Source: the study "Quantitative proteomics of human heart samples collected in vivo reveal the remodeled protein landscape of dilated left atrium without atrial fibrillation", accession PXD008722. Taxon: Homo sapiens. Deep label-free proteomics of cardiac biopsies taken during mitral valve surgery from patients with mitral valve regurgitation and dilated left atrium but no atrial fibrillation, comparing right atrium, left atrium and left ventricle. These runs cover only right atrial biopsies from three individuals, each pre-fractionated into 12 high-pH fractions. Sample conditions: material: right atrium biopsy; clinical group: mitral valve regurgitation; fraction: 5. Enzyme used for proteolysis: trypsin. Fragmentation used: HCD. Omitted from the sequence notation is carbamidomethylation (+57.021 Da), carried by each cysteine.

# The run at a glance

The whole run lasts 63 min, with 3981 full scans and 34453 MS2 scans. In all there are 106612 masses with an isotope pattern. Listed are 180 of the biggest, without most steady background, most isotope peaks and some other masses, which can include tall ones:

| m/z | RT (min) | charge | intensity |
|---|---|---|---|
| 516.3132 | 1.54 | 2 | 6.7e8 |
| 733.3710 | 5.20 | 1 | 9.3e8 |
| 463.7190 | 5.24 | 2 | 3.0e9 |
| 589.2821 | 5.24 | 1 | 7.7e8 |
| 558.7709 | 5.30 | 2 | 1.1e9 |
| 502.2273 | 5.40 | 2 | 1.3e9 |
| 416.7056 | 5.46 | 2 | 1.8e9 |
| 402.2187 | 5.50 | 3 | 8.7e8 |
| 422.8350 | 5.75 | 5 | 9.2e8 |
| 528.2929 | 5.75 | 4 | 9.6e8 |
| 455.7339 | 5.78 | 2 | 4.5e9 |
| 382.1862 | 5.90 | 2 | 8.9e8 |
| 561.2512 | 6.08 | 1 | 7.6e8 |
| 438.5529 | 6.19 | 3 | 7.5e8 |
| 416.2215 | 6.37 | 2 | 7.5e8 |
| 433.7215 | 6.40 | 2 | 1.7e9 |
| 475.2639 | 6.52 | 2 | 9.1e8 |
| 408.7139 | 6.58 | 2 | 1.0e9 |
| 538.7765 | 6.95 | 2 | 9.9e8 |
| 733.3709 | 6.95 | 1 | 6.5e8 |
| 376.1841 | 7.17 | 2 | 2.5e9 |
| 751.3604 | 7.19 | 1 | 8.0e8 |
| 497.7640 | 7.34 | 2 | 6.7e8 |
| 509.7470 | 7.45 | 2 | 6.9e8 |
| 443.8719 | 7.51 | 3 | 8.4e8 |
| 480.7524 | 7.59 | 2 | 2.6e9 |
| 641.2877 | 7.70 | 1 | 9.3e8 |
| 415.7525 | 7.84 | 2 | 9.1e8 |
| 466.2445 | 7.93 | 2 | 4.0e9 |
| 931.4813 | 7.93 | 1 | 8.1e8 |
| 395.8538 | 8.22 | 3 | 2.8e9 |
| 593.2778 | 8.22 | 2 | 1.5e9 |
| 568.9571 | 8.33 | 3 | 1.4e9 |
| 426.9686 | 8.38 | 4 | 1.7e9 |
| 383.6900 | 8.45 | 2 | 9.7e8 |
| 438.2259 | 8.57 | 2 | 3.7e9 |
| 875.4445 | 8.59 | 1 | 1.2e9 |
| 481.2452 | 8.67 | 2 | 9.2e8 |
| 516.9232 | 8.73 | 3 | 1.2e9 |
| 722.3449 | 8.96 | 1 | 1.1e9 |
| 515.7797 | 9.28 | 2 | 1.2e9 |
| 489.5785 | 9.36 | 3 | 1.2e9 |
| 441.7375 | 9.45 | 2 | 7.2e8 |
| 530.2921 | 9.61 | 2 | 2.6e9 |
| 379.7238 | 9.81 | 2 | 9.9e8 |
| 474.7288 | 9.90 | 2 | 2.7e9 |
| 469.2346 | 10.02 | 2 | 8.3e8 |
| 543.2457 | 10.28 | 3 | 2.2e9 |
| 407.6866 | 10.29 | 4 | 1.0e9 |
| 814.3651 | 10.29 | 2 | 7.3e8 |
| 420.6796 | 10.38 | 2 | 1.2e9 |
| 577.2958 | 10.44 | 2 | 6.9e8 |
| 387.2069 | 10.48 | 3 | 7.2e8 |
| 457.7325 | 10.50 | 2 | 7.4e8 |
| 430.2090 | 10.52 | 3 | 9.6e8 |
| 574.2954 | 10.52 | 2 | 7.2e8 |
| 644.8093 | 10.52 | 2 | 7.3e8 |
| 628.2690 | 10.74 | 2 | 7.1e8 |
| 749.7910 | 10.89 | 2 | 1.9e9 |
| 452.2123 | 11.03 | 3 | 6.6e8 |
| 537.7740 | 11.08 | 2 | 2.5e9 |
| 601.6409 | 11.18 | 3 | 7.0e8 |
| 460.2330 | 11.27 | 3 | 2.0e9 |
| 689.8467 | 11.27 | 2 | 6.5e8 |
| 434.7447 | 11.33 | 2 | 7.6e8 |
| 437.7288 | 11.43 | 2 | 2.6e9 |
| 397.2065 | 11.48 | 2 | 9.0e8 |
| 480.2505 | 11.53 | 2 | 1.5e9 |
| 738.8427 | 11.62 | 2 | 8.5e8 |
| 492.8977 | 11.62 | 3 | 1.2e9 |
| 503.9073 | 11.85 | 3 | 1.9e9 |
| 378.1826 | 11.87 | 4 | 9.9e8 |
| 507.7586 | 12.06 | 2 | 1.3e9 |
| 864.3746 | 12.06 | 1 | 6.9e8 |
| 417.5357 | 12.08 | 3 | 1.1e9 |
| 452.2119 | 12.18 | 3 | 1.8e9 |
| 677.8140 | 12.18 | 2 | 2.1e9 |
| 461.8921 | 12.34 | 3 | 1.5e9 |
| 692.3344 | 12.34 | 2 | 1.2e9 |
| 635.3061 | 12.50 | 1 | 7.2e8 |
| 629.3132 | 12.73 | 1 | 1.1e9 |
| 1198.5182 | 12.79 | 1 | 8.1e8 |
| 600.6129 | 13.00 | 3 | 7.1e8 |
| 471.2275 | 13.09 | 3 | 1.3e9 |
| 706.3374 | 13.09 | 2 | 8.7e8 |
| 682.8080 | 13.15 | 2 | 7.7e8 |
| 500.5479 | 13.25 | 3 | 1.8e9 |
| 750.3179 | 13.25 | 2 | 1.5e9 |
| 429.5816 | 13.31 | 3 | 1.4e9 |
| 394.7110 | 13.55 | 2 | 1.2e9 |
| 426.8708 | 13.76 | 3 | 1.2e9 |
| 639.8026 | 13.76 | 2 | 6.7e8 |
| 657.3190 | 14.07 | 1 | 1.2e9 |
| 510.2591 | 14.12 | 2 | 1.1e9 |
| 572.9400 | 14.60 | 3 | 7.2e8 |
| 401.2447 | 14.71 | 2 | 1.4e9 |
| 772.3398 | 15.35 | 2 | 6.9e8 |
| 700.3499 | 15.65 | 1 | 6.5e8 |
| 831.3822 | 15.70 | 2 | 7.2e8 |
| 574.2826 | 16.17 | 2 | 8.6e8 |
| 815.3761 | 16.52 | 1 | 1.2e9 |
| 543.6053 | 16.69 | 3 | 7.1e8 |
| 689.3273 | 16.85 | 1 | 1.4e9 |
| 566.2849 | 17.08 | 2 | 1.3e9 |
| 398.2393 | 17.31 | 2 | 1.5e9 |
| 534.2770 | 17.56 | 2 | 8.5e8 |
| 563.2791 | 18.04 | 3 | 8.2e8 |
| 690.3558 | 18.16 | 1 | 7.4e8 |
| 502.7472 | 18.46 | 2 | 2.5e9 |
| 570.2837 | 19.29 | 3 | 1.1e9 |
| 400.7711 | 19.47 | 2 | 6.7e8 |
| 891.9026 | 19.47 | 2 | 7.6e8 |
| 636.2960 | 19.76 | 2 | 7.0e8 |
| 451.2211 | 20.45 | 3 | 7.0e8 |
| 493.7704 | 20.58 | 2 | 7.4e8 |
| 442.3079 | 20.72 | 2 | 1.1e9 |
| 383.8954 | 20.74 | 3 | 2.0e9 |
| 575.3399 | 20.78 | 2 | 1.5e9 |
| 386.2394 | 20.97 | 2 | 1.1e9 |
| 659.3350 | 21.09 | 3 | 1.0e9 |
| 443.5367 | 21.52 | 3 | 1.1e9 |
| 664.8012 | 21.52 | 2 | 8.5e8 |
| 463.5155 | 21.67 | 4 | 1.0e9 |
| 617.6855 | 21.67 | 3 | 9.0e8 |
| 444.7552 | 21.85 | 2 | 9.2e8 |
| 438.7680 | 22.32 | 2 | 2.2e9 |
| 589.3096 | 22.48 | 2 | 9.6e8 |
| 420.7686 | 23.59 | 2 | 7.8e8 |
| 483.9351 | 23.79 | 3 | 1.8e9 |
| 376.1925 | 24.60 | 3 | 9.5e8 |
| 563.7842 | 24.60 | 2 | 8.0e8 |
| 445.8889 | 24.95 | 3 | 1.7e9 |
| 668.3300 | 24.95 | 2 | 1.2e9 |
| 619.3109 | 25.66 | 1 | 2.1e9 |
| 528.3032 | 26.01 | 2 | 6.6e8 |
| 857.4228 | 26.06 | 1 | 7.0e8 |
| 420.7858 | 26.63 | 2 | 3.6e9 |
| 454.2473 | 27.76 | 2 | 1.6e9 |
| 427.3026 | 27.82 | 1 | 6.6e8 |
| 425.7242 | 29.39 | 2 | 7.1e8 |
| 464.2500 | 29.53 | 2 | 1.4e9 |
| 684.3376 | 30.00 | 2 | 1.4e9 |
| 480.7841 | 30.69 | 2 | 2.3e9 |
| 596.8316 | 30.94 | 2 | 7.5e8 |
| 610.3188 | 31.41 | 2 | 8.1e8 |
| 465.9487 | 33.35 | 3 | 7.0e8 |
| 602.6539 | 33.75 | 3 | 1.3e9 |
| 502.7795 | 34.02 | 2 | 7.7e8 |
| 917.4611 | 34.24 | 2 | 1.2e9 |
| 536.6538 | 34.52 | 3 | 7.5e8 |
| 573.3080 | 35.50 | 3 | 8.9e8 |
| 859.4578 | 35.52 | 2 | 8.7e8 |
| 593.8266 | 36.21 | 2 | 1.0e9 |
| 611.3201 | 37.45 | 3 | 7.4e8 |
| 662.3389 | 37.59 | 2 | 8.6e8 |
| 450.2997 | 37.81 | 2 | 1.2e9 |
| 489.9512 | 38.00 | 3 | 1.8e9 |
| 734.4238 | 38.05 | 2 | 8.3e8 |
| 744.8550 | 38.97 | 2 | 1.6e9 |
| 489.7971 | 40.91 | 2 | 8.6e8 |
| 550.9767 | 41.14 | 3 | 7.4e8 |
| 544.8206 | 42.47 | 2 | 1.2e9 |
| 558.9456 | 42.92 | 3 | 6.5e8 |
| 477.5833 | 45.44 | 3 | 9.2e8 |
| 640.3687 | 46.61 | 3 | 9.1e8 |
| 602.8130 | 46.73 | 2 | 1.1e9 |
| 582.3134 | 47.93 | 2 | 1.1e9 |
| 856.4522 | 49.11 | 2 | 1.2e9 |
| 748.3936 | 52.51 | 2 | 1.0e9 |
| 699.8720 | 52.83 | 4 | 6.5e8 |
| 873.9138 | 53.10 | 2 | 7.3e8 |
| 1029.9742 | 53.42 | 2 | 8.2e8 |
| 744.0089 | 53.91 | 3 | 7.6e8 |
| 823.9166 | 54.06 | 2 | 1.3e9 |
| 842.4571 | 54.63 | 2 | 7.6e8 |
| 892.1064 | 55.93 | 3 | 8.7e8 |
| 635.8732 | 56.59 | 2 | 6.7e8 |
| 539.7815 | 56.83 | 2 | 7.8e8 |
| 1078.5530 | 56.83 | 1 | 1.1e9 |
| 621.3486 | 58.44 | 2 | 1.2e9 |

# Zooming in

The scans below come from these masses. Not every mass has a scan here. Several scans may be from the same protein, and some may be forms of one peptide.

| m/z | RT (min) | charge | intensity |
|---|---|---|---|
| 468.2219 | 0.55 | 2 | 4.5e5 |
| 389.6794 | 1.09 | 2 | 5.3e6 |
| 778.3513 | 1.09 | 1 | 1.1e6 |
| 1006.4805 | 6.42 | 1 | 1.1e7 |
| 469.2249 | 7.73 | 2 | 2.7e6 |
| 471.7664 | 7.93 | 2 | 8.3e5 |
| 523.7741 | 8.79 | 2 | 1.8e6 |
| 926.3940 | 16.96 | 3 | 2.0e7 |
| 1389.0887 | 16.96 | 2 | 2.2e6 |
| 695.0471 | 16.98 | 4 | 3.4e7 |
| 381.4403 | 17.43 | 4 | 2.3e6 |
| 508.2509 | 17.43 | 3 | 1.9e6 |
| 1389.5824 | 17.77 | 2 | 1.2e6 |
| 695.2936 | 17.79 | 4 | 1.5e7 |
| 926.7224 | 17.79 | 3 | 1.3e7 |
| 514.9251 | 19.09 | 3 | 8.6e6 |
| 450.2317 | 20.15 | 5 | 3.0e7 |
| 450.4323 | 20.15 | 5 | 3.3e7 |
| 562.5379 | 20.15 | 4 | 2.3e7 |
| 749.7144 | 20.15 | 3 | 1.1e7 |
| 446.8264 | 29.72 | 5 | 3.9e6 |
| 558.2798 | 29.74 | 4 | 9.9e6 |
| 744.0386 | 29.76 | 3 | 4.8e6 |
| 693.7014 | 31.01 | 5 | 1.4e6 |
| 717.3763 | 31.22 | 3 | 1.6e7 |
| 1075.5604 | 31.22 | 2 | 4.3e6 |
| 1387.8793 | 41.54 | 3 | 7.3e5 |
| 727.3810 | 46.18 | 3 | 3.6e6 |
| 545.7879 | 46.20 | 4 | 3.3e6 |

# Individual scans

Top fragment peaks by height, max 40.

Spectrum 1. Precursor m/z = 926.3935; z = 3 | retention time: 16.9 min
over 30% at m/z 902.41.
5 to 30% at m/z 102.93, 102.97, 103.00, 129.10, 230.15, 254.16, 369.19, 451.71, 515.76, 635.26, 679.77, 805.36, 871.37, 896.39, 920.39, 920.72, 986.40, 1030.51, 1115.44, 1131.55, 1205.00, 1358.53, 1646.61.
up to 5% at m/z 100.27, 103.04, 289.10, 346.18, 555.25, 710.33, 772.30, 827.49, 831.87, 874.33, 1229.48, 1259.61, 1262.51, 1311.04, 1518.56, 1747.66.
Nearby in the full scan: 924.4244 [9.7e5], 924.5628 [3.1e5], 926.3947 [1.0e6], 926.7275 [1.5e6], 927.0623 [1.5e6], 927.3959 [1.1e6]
Identified fragments: y3 +NGR (346.18), y5 +CE (635.26), y7 +GI (805.36), y8 +P (902.41), y8^2 (451.71), y9 +K (1030.51), y9^2 (515.76), y10 +T (1131.55), y11 +Q (1259.61), y12^2 +C (710.33), y14^2 +NE (831.87), y15^2 +E (896.39), y21^2 (1205.00), y22^2 +D (1262.51), y23^2 +P (1311.04), b2 +RP (254.16), b3 +D (369.19), b5 +GE (555.25), b7 +GC (772.30), b8 +V (871.37), b9 +D (986.40), b10 +E (1115.44), b11 +N (1229.48), b12 +E (1358.53), b12^2 (679.77), b13 +C (1518.56), b14 +Q (1646.61), b15 +T (1747.66), b15^2 (874.33), precursor-H2O^3 (920.39), precursor-NH3^3 (920.72), internal TK (230.15), internal CQ (289.10)
Assignment: RPDGEGCVDENECQTKPGICENGR
ID confidence: near certain
Protein: Fibrillin-1 (FBN1, P35555)

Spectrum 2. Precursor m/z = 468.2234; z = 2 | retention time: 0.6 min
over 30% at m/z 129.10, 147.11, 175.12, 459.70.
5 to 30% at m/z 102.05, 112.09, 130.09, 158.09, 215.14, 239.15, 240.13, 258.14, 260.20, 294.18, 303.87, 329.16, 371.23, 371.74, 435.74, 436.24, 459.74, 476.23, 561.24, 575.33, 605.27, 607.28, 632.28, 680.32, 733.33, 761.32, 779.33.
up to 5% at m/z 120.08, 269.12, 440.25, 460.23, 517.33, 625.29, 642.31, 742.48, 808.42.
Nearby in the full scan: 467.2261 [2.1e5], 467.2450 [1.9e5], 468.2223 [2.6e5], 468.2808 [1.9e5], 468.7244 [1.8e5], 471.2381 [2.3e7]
Identified fragments: y1 +R (175.12), y5 (607.28), y7 +GN[Deamidated] (779.33), b3 +RGN[Deamidated] (329.16), b5 +TM (561.24), b6 +A (632.28), b7 +E (761.32), y1-NH3 (158.09), a7 (733.33), precursor-NH3^2 (459.70), immonium E (102.05), immonium R-NH3 (112.09)
Assignment: RGN[Deamidated]TMAER
ID confidence: very likely
Could also be: RMSGEAER (long shot)
Different peptides fit this precursor.
Protein: Dystrobrevin alpha (DTNA, Q9Y4J8)

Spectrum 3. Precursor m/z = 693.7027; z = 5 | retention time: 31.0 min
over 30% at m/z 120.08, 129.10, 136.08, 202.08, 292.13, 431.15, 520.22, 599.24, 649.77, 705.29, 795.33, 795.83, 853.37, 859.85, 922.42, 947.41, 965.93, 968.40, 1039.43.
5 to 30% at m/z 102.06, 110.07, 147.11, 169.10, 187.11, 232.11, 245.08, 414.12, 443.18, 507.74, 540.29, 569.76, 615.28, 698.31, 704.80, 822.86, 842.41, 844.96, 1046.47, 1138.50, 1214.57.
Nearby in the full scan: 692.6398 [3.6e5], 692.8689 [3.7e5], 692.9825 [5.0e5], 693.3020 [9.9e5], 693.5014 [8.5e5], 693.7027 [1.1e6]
Identified fragments: nothing assigned
Assignment: no reliable match

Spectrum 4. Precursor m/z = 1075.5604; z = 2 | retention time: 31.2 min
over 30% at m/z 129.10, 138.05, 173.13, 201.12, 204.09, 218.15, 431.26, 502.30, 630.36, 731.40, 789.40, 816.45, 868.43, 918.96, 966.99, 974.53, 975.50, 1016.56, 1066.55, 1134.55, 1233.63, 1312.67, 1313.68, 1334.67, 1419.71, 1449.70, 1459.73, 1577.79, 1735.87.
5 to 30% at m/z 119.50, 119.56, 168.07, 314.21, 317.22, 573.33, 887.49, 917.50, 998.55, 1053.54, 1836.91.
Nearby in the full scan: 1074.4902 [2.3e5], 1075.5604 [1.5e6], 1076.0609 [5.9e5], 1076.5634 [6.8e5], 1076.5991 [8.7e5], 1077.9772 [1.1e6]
Identified fragments: y2 +AK (218.15), y3 +V (317.22), y4 +N (431.26), y5 +A (502.30), y7 +GA (630.36), y8 +T (731.40), y10 +GV (887.49), y11 +S (974.53), y12 +C (1134.55), y13 +V (1233.63), y14 +T (1334.67), y15 +D (1449.70), y18 +GTK (1735.87), y18^2 (868.43), y19 +T (1836.91), y19^2 (918.96), y20^2 +L (975.50), b2 +TV (201.12), b3 +L (314.21), b6 +TGT (573.33), b8 +KD (816.45), b9 +T (917.50), b10 +V (1016.56), b14 (1419.71), b16 +TG (1577.79), b16^2 (789.40), b20^2 (966.99), y1-H2O (129.10), b10-H2O (998.55), a2 (173.13), precursor-H2O^2 (1066.55)
Assignment: TVLTGTKDTVCSGVTGAANVAK
ID confidence: near certain
Protein: Perilipin-4 (PLIN4, Q96Q06)

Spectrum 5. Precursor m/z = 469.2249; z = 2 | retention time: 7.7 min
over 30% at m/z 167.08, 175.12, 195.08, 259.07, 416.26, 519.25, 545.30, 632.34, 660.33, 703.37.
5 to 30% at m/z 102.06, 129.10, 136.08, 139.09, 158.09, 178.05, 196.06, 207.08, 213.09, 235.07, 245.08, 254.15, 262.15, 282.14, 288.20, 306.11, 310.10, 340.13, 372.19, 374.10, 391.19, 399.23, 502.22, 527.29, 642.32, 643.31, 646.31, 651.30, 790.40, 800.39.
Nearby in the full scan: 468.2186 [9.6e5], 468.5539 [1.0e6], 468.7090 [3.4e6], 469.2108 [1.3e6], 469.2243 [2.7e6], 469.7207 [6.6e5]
Identified fragments: y1 +R (175.12), y2 +S (262.15), y3 +E (391.19), y4 +Q (519.25), y5 +L (632.34), y6 +A (703.37), y7 +S (790.40), b2 +M[Oxidation]S (235.07), b3 +A (306.11), y1-NH3 (158.09), y4-NH3 (502.22), a2 (207.08), immonium E (102.06)
Assignment: M[Oxidation]SALQESR
ID confidence: near certain
Protein: Dystrobrevin alpha (DTNA, Q9Y4J8) (or a close relative)

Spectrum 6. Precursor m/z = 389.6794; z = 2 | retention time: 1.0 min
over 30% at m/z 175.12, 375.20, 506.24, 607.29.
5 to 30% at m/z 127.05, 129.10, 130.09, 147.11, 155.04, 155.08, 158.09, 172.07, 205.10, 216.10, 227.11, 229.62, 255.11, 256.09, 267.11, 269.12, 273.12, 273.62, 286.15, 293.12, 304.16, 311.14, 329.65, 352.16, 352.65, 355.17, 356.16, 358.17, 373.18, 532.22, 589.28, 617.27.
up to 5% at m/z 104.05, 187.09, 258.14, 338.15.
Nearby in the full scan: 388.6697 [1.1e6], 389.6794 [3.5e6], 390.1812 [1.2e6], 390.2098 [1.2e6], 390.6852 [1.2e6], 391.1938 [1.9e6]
Compared with scan 2, the neutral mass is about 157.09 Da lighter. The peaks in common include that scan's y1 and y5. Moved by the same mass: that scan's b3 to 172.07 (b2 here).
Identified fragments: y1 +R (175.12), y2 +E (304.16), y3 +A (375.20), y4 +M (506.24), y5 +T (607.29), b2 +GN (172.07), b3 +T (273.12), y1-NH3 (158.09), y2-H2O (286.15), y3-NH3 (358.17), y5-H2O (589.28), y6-H2O^2 (352.16), y6-NH3^2 (352.65), b2-NH3 (155.04), b3-H2O (255.11), b3-NH3 (256.09), internal NT (216.10), immonium M (104.05)
Assignment: GNTMAER
ID confidence: near certain
Protein: Dystrobrevin alpha (DTNA, Q9Y4J8)

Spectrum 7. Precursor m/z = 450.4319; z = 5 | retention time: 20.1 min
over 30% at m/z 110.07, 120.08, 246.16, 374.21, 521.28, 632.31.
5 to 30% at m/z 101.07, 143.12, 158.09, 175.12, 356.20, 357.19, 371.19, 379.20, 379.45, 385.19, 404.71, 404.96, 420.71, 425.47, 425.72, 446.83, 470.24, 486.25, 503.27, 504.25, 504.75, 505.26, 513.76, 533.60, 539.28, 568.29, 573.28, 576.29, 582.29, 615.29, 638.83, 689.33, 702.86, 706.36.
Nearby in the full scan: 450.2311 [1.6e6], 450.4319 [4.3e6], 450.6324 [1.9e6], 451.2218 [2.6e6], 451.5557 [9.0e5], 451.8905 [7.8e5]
Identified fragments: y1 +R (175.12), y2 +A (246.16), y3 +Q (374.21), y4 +F (521.28), y6 +GQ (706.36), y8^2 +QH (486.25), y14^3 (539.28), b3 +QRA (356.20), b4 +F (503.27), b5 +E (632.31), b6^2 +H (385.19), b7^2 +A (420.71), b8^2 +V (470.24), b9^2 +S (513.76), b10^2 +H (582.29), b11^2 +L (638.83), b12^2 +Q (702.86), b14^3 +HG (533.60), b15^3 +Q (576.29), y1-NH3 (158.09), y3-NH3 (357.19), y4-NH3 (504.25), y6-NH3 (689.33), b5-NH3 (615.29), b9-H2O^2 (504.75), b10-H2O^2 (573.28), a1 (101.07), precursor-NH3^5 (446.83), immonium H (110.07), immonium F (120.08), y4-NH3 isotope (505.26)
Assignment: QRAFEHAVSHLQHGQFQAR isolated at M+1
ID confidence: near certain
Protein: Perilipin-4 (PLIN4, Q96Q06)

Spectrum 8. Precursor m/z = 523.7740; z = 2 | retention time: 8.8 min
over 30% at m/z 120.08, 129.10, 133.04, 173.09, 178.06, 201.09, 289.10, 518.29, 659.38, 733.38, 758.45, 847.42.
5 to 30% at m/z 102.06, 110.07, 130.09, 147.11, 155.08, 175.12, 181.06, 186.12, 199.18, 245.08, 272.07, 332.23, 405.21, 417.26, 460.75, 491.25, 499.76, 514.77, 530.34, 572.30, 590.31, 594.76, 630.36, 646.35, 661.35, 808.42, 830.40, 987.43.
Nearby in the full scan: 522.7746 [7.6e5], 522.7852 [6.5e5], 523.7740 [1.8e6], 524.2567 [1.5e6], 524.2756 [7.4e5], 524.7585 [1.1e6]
Identified fragments: y1 +K (147.11), y3 +NR (417.26), y4 +L (530.34), y5 +E (659.38), y6 +V (758.45), b2 +CQ (289.10), y1-H2O (129.10), y1-NH3 (130.09), b2-NH3 (272.07), a1 (133.04), precursor-H2O^2 (514.77), immonium E (102.06)
Assignment: CQVELNRK
ID confidence: near certain
Protein: Large ribosomal subunit protein bL20m (MRPL20, Q9BYC9)
Another precursor seems to contribute: AENSQLTER/2 at m/z 524.26, with y1 (175.12), b2 (201.09), y3 (405.21), y4 (518.29), y5 (646.35), y6 (733.38), y7 (847.42)

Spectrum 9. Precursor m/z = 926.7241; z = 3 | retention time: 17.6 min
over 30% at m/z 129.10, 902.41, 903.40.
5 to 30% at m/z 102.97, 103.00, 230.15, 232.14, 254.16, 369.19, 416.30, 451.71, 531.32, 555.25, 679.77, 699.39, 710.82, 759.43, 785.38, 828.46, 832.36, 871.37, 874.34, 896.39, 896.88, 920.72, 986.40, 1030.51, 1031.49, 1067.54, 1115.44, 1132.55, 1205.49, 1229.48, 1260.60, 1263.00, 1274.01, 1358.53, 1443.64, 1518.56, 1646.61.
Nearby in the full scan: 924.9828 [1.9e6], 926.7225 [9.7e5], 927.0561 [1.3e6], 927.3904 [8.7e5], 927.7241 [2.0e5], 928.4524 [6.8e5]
Against scan 1, this peptide measures about 0.99 Da heavier. The peaks in common include scan 1's b9, b10, b11, b12, b12^2, b13, b14 and b15^2. Moved by the same mass, divided by the ion's charge: that scan's y8 to 903.40, y9 to 1031.49, y11 to 1260.60, y12^2 to 710.82, y14^2 to 832.36.
Identified fragments: y2 +GR (232.14), y8 (903.40), y9 +K (1031.49), y11 +QT (1260.60), y12^2 +C (710.82), y14^2 +NE (832.36), y15^2 +E (896.88), y21^2 (1205.49), y22^2 +D (1263.00), b2 +RP (254.16), b3 +D (369.19), b5 +GE (555.25), b8 +GCV (871.37), b9 +D (986.40), b10 +E (1115.44), b11 +N (1229.48), b12 +E (1358.53), b12^2 (679.77), b13 +C (1518.56), b14 +Q (1646.61), b15^2 +T (874.34), b22^2 (1274.01), precursor-H2O^3 (920.72), internal TK (230.15)
Assignment: RPDGEGCVDENECQTKPGICEN[Deamidated]GR
ID confidence: near certain
Protein: Fibrillin-1 (FBN1, P35555)

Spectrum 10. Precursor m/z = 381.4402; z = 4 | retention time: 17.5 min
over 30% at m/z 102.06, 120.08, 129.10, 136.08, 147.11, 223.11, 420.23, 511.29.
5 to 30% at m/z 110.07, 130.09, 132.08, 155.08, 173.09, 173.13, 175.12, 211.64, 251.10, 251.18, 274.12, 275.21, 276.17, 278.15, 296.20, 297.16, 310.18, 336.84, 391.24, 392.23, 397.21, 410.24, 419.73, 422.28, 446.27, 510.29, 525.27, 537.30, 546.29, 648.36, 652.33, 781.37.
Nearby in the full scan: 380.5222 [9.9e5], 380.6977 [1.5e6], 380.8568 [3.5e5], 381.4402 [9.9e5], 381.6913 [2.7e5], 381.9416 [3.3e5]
Identified fragments: y1 +K (147.11), y2 +K (275.21), y3 +F (422.28), y3^2 (211.64), y4 +D (537.30), y5 +D (652.33), y6 +E (781.37), y1-H2O (129.10), y1-NH3 (130.09), b3-NH3 (297.16), b4-NH3 (410.24), b5-NH3 (525.27), immonium E (102.06), immonium F (120.08)
Assignment: QGKLDEAEDDFKK
ID confidence: near certain
Protein: DnaJ homolog subfamily C member 3 (DNAJC3, Q13217)

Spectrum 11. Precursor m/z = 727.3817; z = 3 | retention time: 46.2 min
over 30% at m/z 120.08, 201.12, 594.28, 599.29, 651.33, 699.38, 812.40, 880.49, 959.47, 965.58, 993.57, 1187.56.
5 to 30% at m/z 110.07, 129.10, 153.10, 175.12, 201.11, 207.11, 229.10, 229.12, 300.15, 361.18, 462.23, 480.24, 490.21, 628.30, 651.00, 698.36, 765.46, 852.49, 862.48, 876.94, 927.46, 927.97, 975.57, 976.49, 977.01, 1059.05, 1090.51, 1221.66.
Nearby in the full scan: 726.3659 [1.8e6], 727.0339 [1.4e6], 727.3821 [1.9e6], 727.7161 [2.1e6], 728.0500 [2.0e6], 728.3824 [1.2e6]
Identified fragments: y1 +R (175.12), y3 +GE (361.18), y4 +T (462.23), y5 +H (599.29), y5^2 (300.15), y6 +V (698.36), y7 +N (812.40), y8 +F (959.47), y8^2 (480.24), y9 +M (1090.51), y10 +P (1187.56), y10^2 (594.28), b2 +EV (229.12), b8 (880.49), b9 +L (993.57), b11 +PM (1221.66), b8-H2O (862.48), b9-H2O (975.57), a2 (201.12), a8 (852.49), a9 (965.58), internal PM-CO (201.11), internal PM (229.10), internal PMFN (490.21), immonium H (110.07), immonium F (120.08)
Assignment: EVPRPLSTLPMFNVHTGER
ID confidence: near certain
Protein: Alpha-sarcoglycan (SGCA, Q16586)

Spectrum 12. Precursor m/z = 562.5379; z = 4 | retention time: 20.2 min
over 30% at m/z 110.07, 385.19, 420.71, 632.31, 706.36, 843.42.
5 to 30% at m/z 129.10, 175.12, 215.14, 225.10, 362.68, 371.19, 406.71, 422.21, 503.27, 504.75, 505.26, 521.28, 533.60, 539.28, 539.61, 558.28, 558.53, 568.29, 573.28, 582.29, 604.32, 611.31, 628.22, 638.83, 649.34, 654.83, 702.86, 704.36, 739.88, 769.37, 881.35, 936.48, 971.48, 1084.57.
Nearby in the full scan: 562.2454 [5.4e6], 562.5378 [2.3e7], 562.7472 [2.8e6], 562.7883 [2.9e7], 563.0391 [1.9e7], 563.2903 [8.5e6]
Identified fragments: y1 +R (175.12), y4 +FQA (521.28), y5 +Q (649.34), y6 +G (706.36), y7 +H (843.42), y7^2 (422.21), y8 +Q (971.48), y9 +L (1084.57), y10^2 +H (611.31), y11^2 +S (654.83), y12^2 +V (704.36), y13^2 +A (739.88), y14^3 +H (539.28), b4 (503.27), b5 +E (632.31), b6 +H (769.37), b6^2 (385.19), b7^2 +A (420.71), b10^2 +VSH (582.29), b11^2 +L (638.83), b12^2 +Q (702.86), b14^3 +HG (533.60), b9-H2O^2 (504.75), b10-H2O^2 (573.28), a5 (604.32), precursor-NH3^4 (558.28), internal SH (225.10), immonium H (110.07), y14^3 isotope (539.61), precursor-NH3^4 isotope (558.53)
Assignment: QRAFEHAVSHLQHGQFQAR
ID confidence: near certain
Protein: Perilipin-4 (PLIN4, Q96Q06)

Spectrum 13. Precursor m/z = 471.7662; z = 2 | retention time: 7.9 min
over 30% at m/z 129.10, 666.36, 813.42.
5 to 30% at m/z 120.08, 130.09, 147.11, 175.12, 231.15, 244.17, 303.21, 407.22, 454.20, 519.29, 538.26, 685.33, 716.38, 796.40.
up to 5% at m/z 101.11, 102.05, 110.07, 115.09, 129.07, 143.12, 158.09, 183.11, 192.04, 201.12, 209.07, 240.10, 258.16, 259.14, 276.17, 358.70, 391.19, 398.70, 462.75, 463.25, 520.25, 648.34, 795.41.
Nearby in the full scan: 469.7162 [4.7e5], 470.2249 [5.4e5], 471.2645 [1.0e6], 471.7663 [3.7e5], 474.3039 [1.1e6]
Identified fragments: y1 +K (147.11), y2 +R (303.21), y4 +TD (519.29), y5 +F (666.36), y6 +F (813.42), y6^2 (407.22), b2 +KF (276.17), b6 (795.41), y1-H2O (129.10), y1-NH3 (130.09), y5-H2O (648.34), y6-NH3 (796.40), y6-NH3^2 (398.70), b2-H2O (258.16), b2-NH3 (259.14), a1 (101.11), precursor-NH3^2 (462.75), internal FTDR (520.25), immonium F (120.08), precursor-NH3^2 isotope (463.25)
Assignment: KFFTDRK isolated at M+1
ID confidence: near certain
Protein: Calmegin (CLGN, O14967)

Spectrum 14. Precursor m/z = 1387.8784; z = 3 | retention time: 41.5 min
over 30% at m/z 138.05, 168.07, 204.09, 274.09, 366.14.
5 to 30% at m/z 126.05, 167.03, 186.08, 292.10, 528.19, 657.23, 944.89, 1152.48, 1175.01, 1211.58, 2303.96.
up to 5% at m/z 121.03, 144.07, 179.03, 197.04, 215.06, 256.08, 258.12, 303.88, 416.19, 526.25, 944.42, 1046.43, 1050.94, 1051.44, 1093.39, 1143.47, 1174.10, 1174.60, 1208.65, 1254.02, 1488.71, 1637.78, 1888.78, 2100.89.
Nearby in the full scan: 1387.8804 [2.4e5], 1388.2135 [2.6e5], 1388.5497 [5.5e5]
Identified fragments: y4 (526.25), b2 +AW (258.12), b4 +GT (416.19), b9 (1093.39), oxonium HexNAc fragment (138.05), oxonium HexNAc fragment (144.07), oxonium HexNAc-2H2O (168.07), oxonium HexNAc-H2O (186.08), oxonium HexNAc (204.09), oxonium HexHexNAc (366.14), oxonium Hex2HexNAc (528.19), Y0^2 (1050.94), Y1^2 (1152.48), Y2^2 (1254.02), Y0 (2100.89), Y1 (2303.96), Y0^2 isotope (1051.44)
Assignment: AWGTPCEMCPAVNTSEYK, glycosylated (about 2061 Da of glycan, composition uncertain)
ID confidence: very likely
Protein: Fibrillin-1 (FBN1, P35555)

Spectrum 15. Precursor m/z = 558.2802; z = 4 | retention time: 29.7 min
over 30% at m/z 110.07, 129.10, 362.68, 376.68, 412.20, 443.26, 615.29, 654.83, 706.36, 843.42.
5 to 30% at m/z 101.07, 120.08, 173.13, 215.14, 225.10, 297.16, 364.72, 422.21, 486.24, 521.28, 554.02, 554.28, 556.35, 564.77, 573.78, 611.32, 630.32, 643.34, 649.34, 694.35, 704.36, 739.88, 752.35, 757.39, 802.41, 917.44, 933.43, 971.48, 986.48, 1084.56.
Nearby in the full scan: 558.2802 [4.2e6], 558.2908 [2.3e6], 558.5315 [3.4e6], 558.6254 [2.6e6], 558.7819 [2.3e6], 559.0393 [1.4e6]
Compared with scan 12, the neutral mass is about 17.03 Da lighter. Shared peaks include that scan's y7, y7^2, y8, y9, y10^2, y11^2, y12^2 and y13^2. Shifted by that mass, divided by the ion's charge: that scan's b4 to 486.24, b5 to 615.29, b6 to 752.35, b6^2 to 376.68, b7^2 to 412.20.
Identified fragments: y4 (521.28), y5 +Q (649.34), y6 +G (706.36), y7 +H (843.42), y7^2 (422.21), y8 +Q (971.48), y9 +L (1084.56), y10^2 +H (611.32), y11^2 +S (654.83), y12^2 +V (704.36), y13^2 +A (739.88), b4 (486.24), b5 +E (615.29), b6 +H (752.35), b6^2 (376.68), b7^2 +A (412.20), b10^2 +VSH (573.78), b11^2 +L (630.32), b12^2 +Q (694.35), b10-H2O^2 (564.77), precursor-NH3^4 (554.02), internal SH (225.10), immonium Q (101.07), immonium H (110.07), immonium F (120.08), precursor-NH3^4 isotope (554.28)
Assignment: [Gln->pyro-Glu]-QRAFEHAVSHLQHGQFQAR
ID confidence: near certain
Protein: Perilipin-4 (PLIN4, Q96Q06)

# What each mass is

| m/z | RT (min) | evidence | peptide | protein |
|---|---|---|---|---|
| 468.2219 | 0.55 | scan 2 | RGN[Deamidated]TMAER | DTNA |
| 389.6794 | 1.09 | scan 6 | GNTMAER | DTNA |
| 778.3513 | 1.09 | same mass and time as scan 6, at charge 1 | GNTMAER | DTNA |
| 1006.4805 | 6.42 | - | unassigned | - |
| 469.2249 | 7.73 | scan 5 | M[Oxidation]SALQESR | DTNA (or a close relative) |
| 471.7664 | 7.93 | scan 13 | KFFTDRK isolated at M+1 | CLGN |
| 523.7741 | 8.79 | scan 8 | CQVELNRK | MRPL20 |
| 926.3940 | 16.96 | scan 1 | RPDGEGCVDENECQTKPGICENGR | FBN1 |
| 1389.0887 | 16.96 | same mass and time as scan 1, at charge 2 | RPDGEGCVDENECQTKPGICENGR | FBN1 |
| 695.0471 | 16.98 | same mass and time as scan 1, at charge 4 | RPDGEGCVDENECQTKPGICENGR | FBN1 |
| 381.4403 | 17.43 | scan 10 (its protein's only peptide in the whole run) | QGKLDEAEDDFKK | DNAJC3 (rests on one peptide) |
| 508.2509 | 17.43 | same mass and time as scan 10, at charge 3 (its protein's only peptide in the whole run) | QGKLDEAEDDFKK | DNAJC3 (rests on one peptide) |
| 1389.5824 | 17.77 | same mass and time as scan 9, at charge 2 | RPDGEGCVDENECQTKPGICEN[Deamidated]GR | FBN1 |
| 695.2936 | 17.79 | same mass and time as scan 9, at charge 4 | RPDGEGCVDENECQTKPGICEN[Deamidated]GR | FBN1 |
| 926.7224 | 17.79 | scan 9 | RPDGEGCVDENECQTKPGICEN[Deamidated]GR | FBN1 |
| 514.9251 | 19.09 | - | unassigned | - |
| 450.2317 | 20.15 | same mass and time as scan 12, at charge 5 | QRAFEHAVSHLQHGQFQAR | PLIN4 |
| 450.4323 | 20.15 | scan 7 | QRAFEHAVSHLQHGQFQAR isolated at M+1 | PLIN4 |
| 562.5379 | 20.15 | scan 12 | QRAFEHAVSHLQHGQFQAR | PLIN4 |
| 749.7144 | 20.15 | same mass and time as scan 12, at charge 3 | QRAFEHAVSHLQHGQFQAR | PLIN4 |
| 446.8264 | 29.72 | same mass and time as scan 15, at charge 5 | [Gln->pyro-Glu]-QRAFEHAVSHLQHGQFQAR | PLIN4 |
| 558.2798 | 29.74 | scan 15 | [Gln->pyro-Glu]-QRAFEHAVSHLQHGQFQAR | PLIN4 |
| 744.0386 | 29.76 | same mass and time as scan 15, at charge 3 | [Gln->pyro-Glu]-QRAFEHAVSHLQHGQFQAR | PLIN4 |
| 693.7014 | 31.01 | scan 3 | unassigned | - |
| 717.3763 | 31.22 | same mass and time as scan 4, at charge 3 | TVLTGTKDTVCSGVTGAANVAK | PLIN4 |
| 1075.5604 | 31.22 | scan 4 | TVLTGTKDTVCSGVTGAANVAK | PLIN4 |
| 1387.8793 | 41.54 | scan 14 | AWGTPCEMCPAVNTSEYK, glycosylated (about 2061 Da of glycan, composition uncertain) | FBN1 |
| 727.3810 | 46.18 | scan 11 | EVPRPLSTLPMFNVHTGER | SGCA |
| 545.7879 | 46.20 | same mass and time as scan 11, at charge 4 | EVPRPLSTLPMFNVHTGER | SGCA |

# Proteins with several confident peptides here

- Scans 1, 9 and 14: 2 peptides of Fibrillin-1 (FBN1, P35555). These scans cover residues 1569-1586 and 2283-2306 of its 2871 residues.
- Scans 2, 5 and 6: 3 peptides of Dystrobrevin alpha (DTNA, Q9Y4J8). These scans cover residues 8-15 and 532-539 of its 743 residues. 1 of the peptides could also come from a close relative.
- Scans 4, 7, 12 and 15: 2 peptides of Perilipin-4 (PLIN4, Q96Q06). These scans cover residues 724-745 and 1204-1222 of its 1371 residues.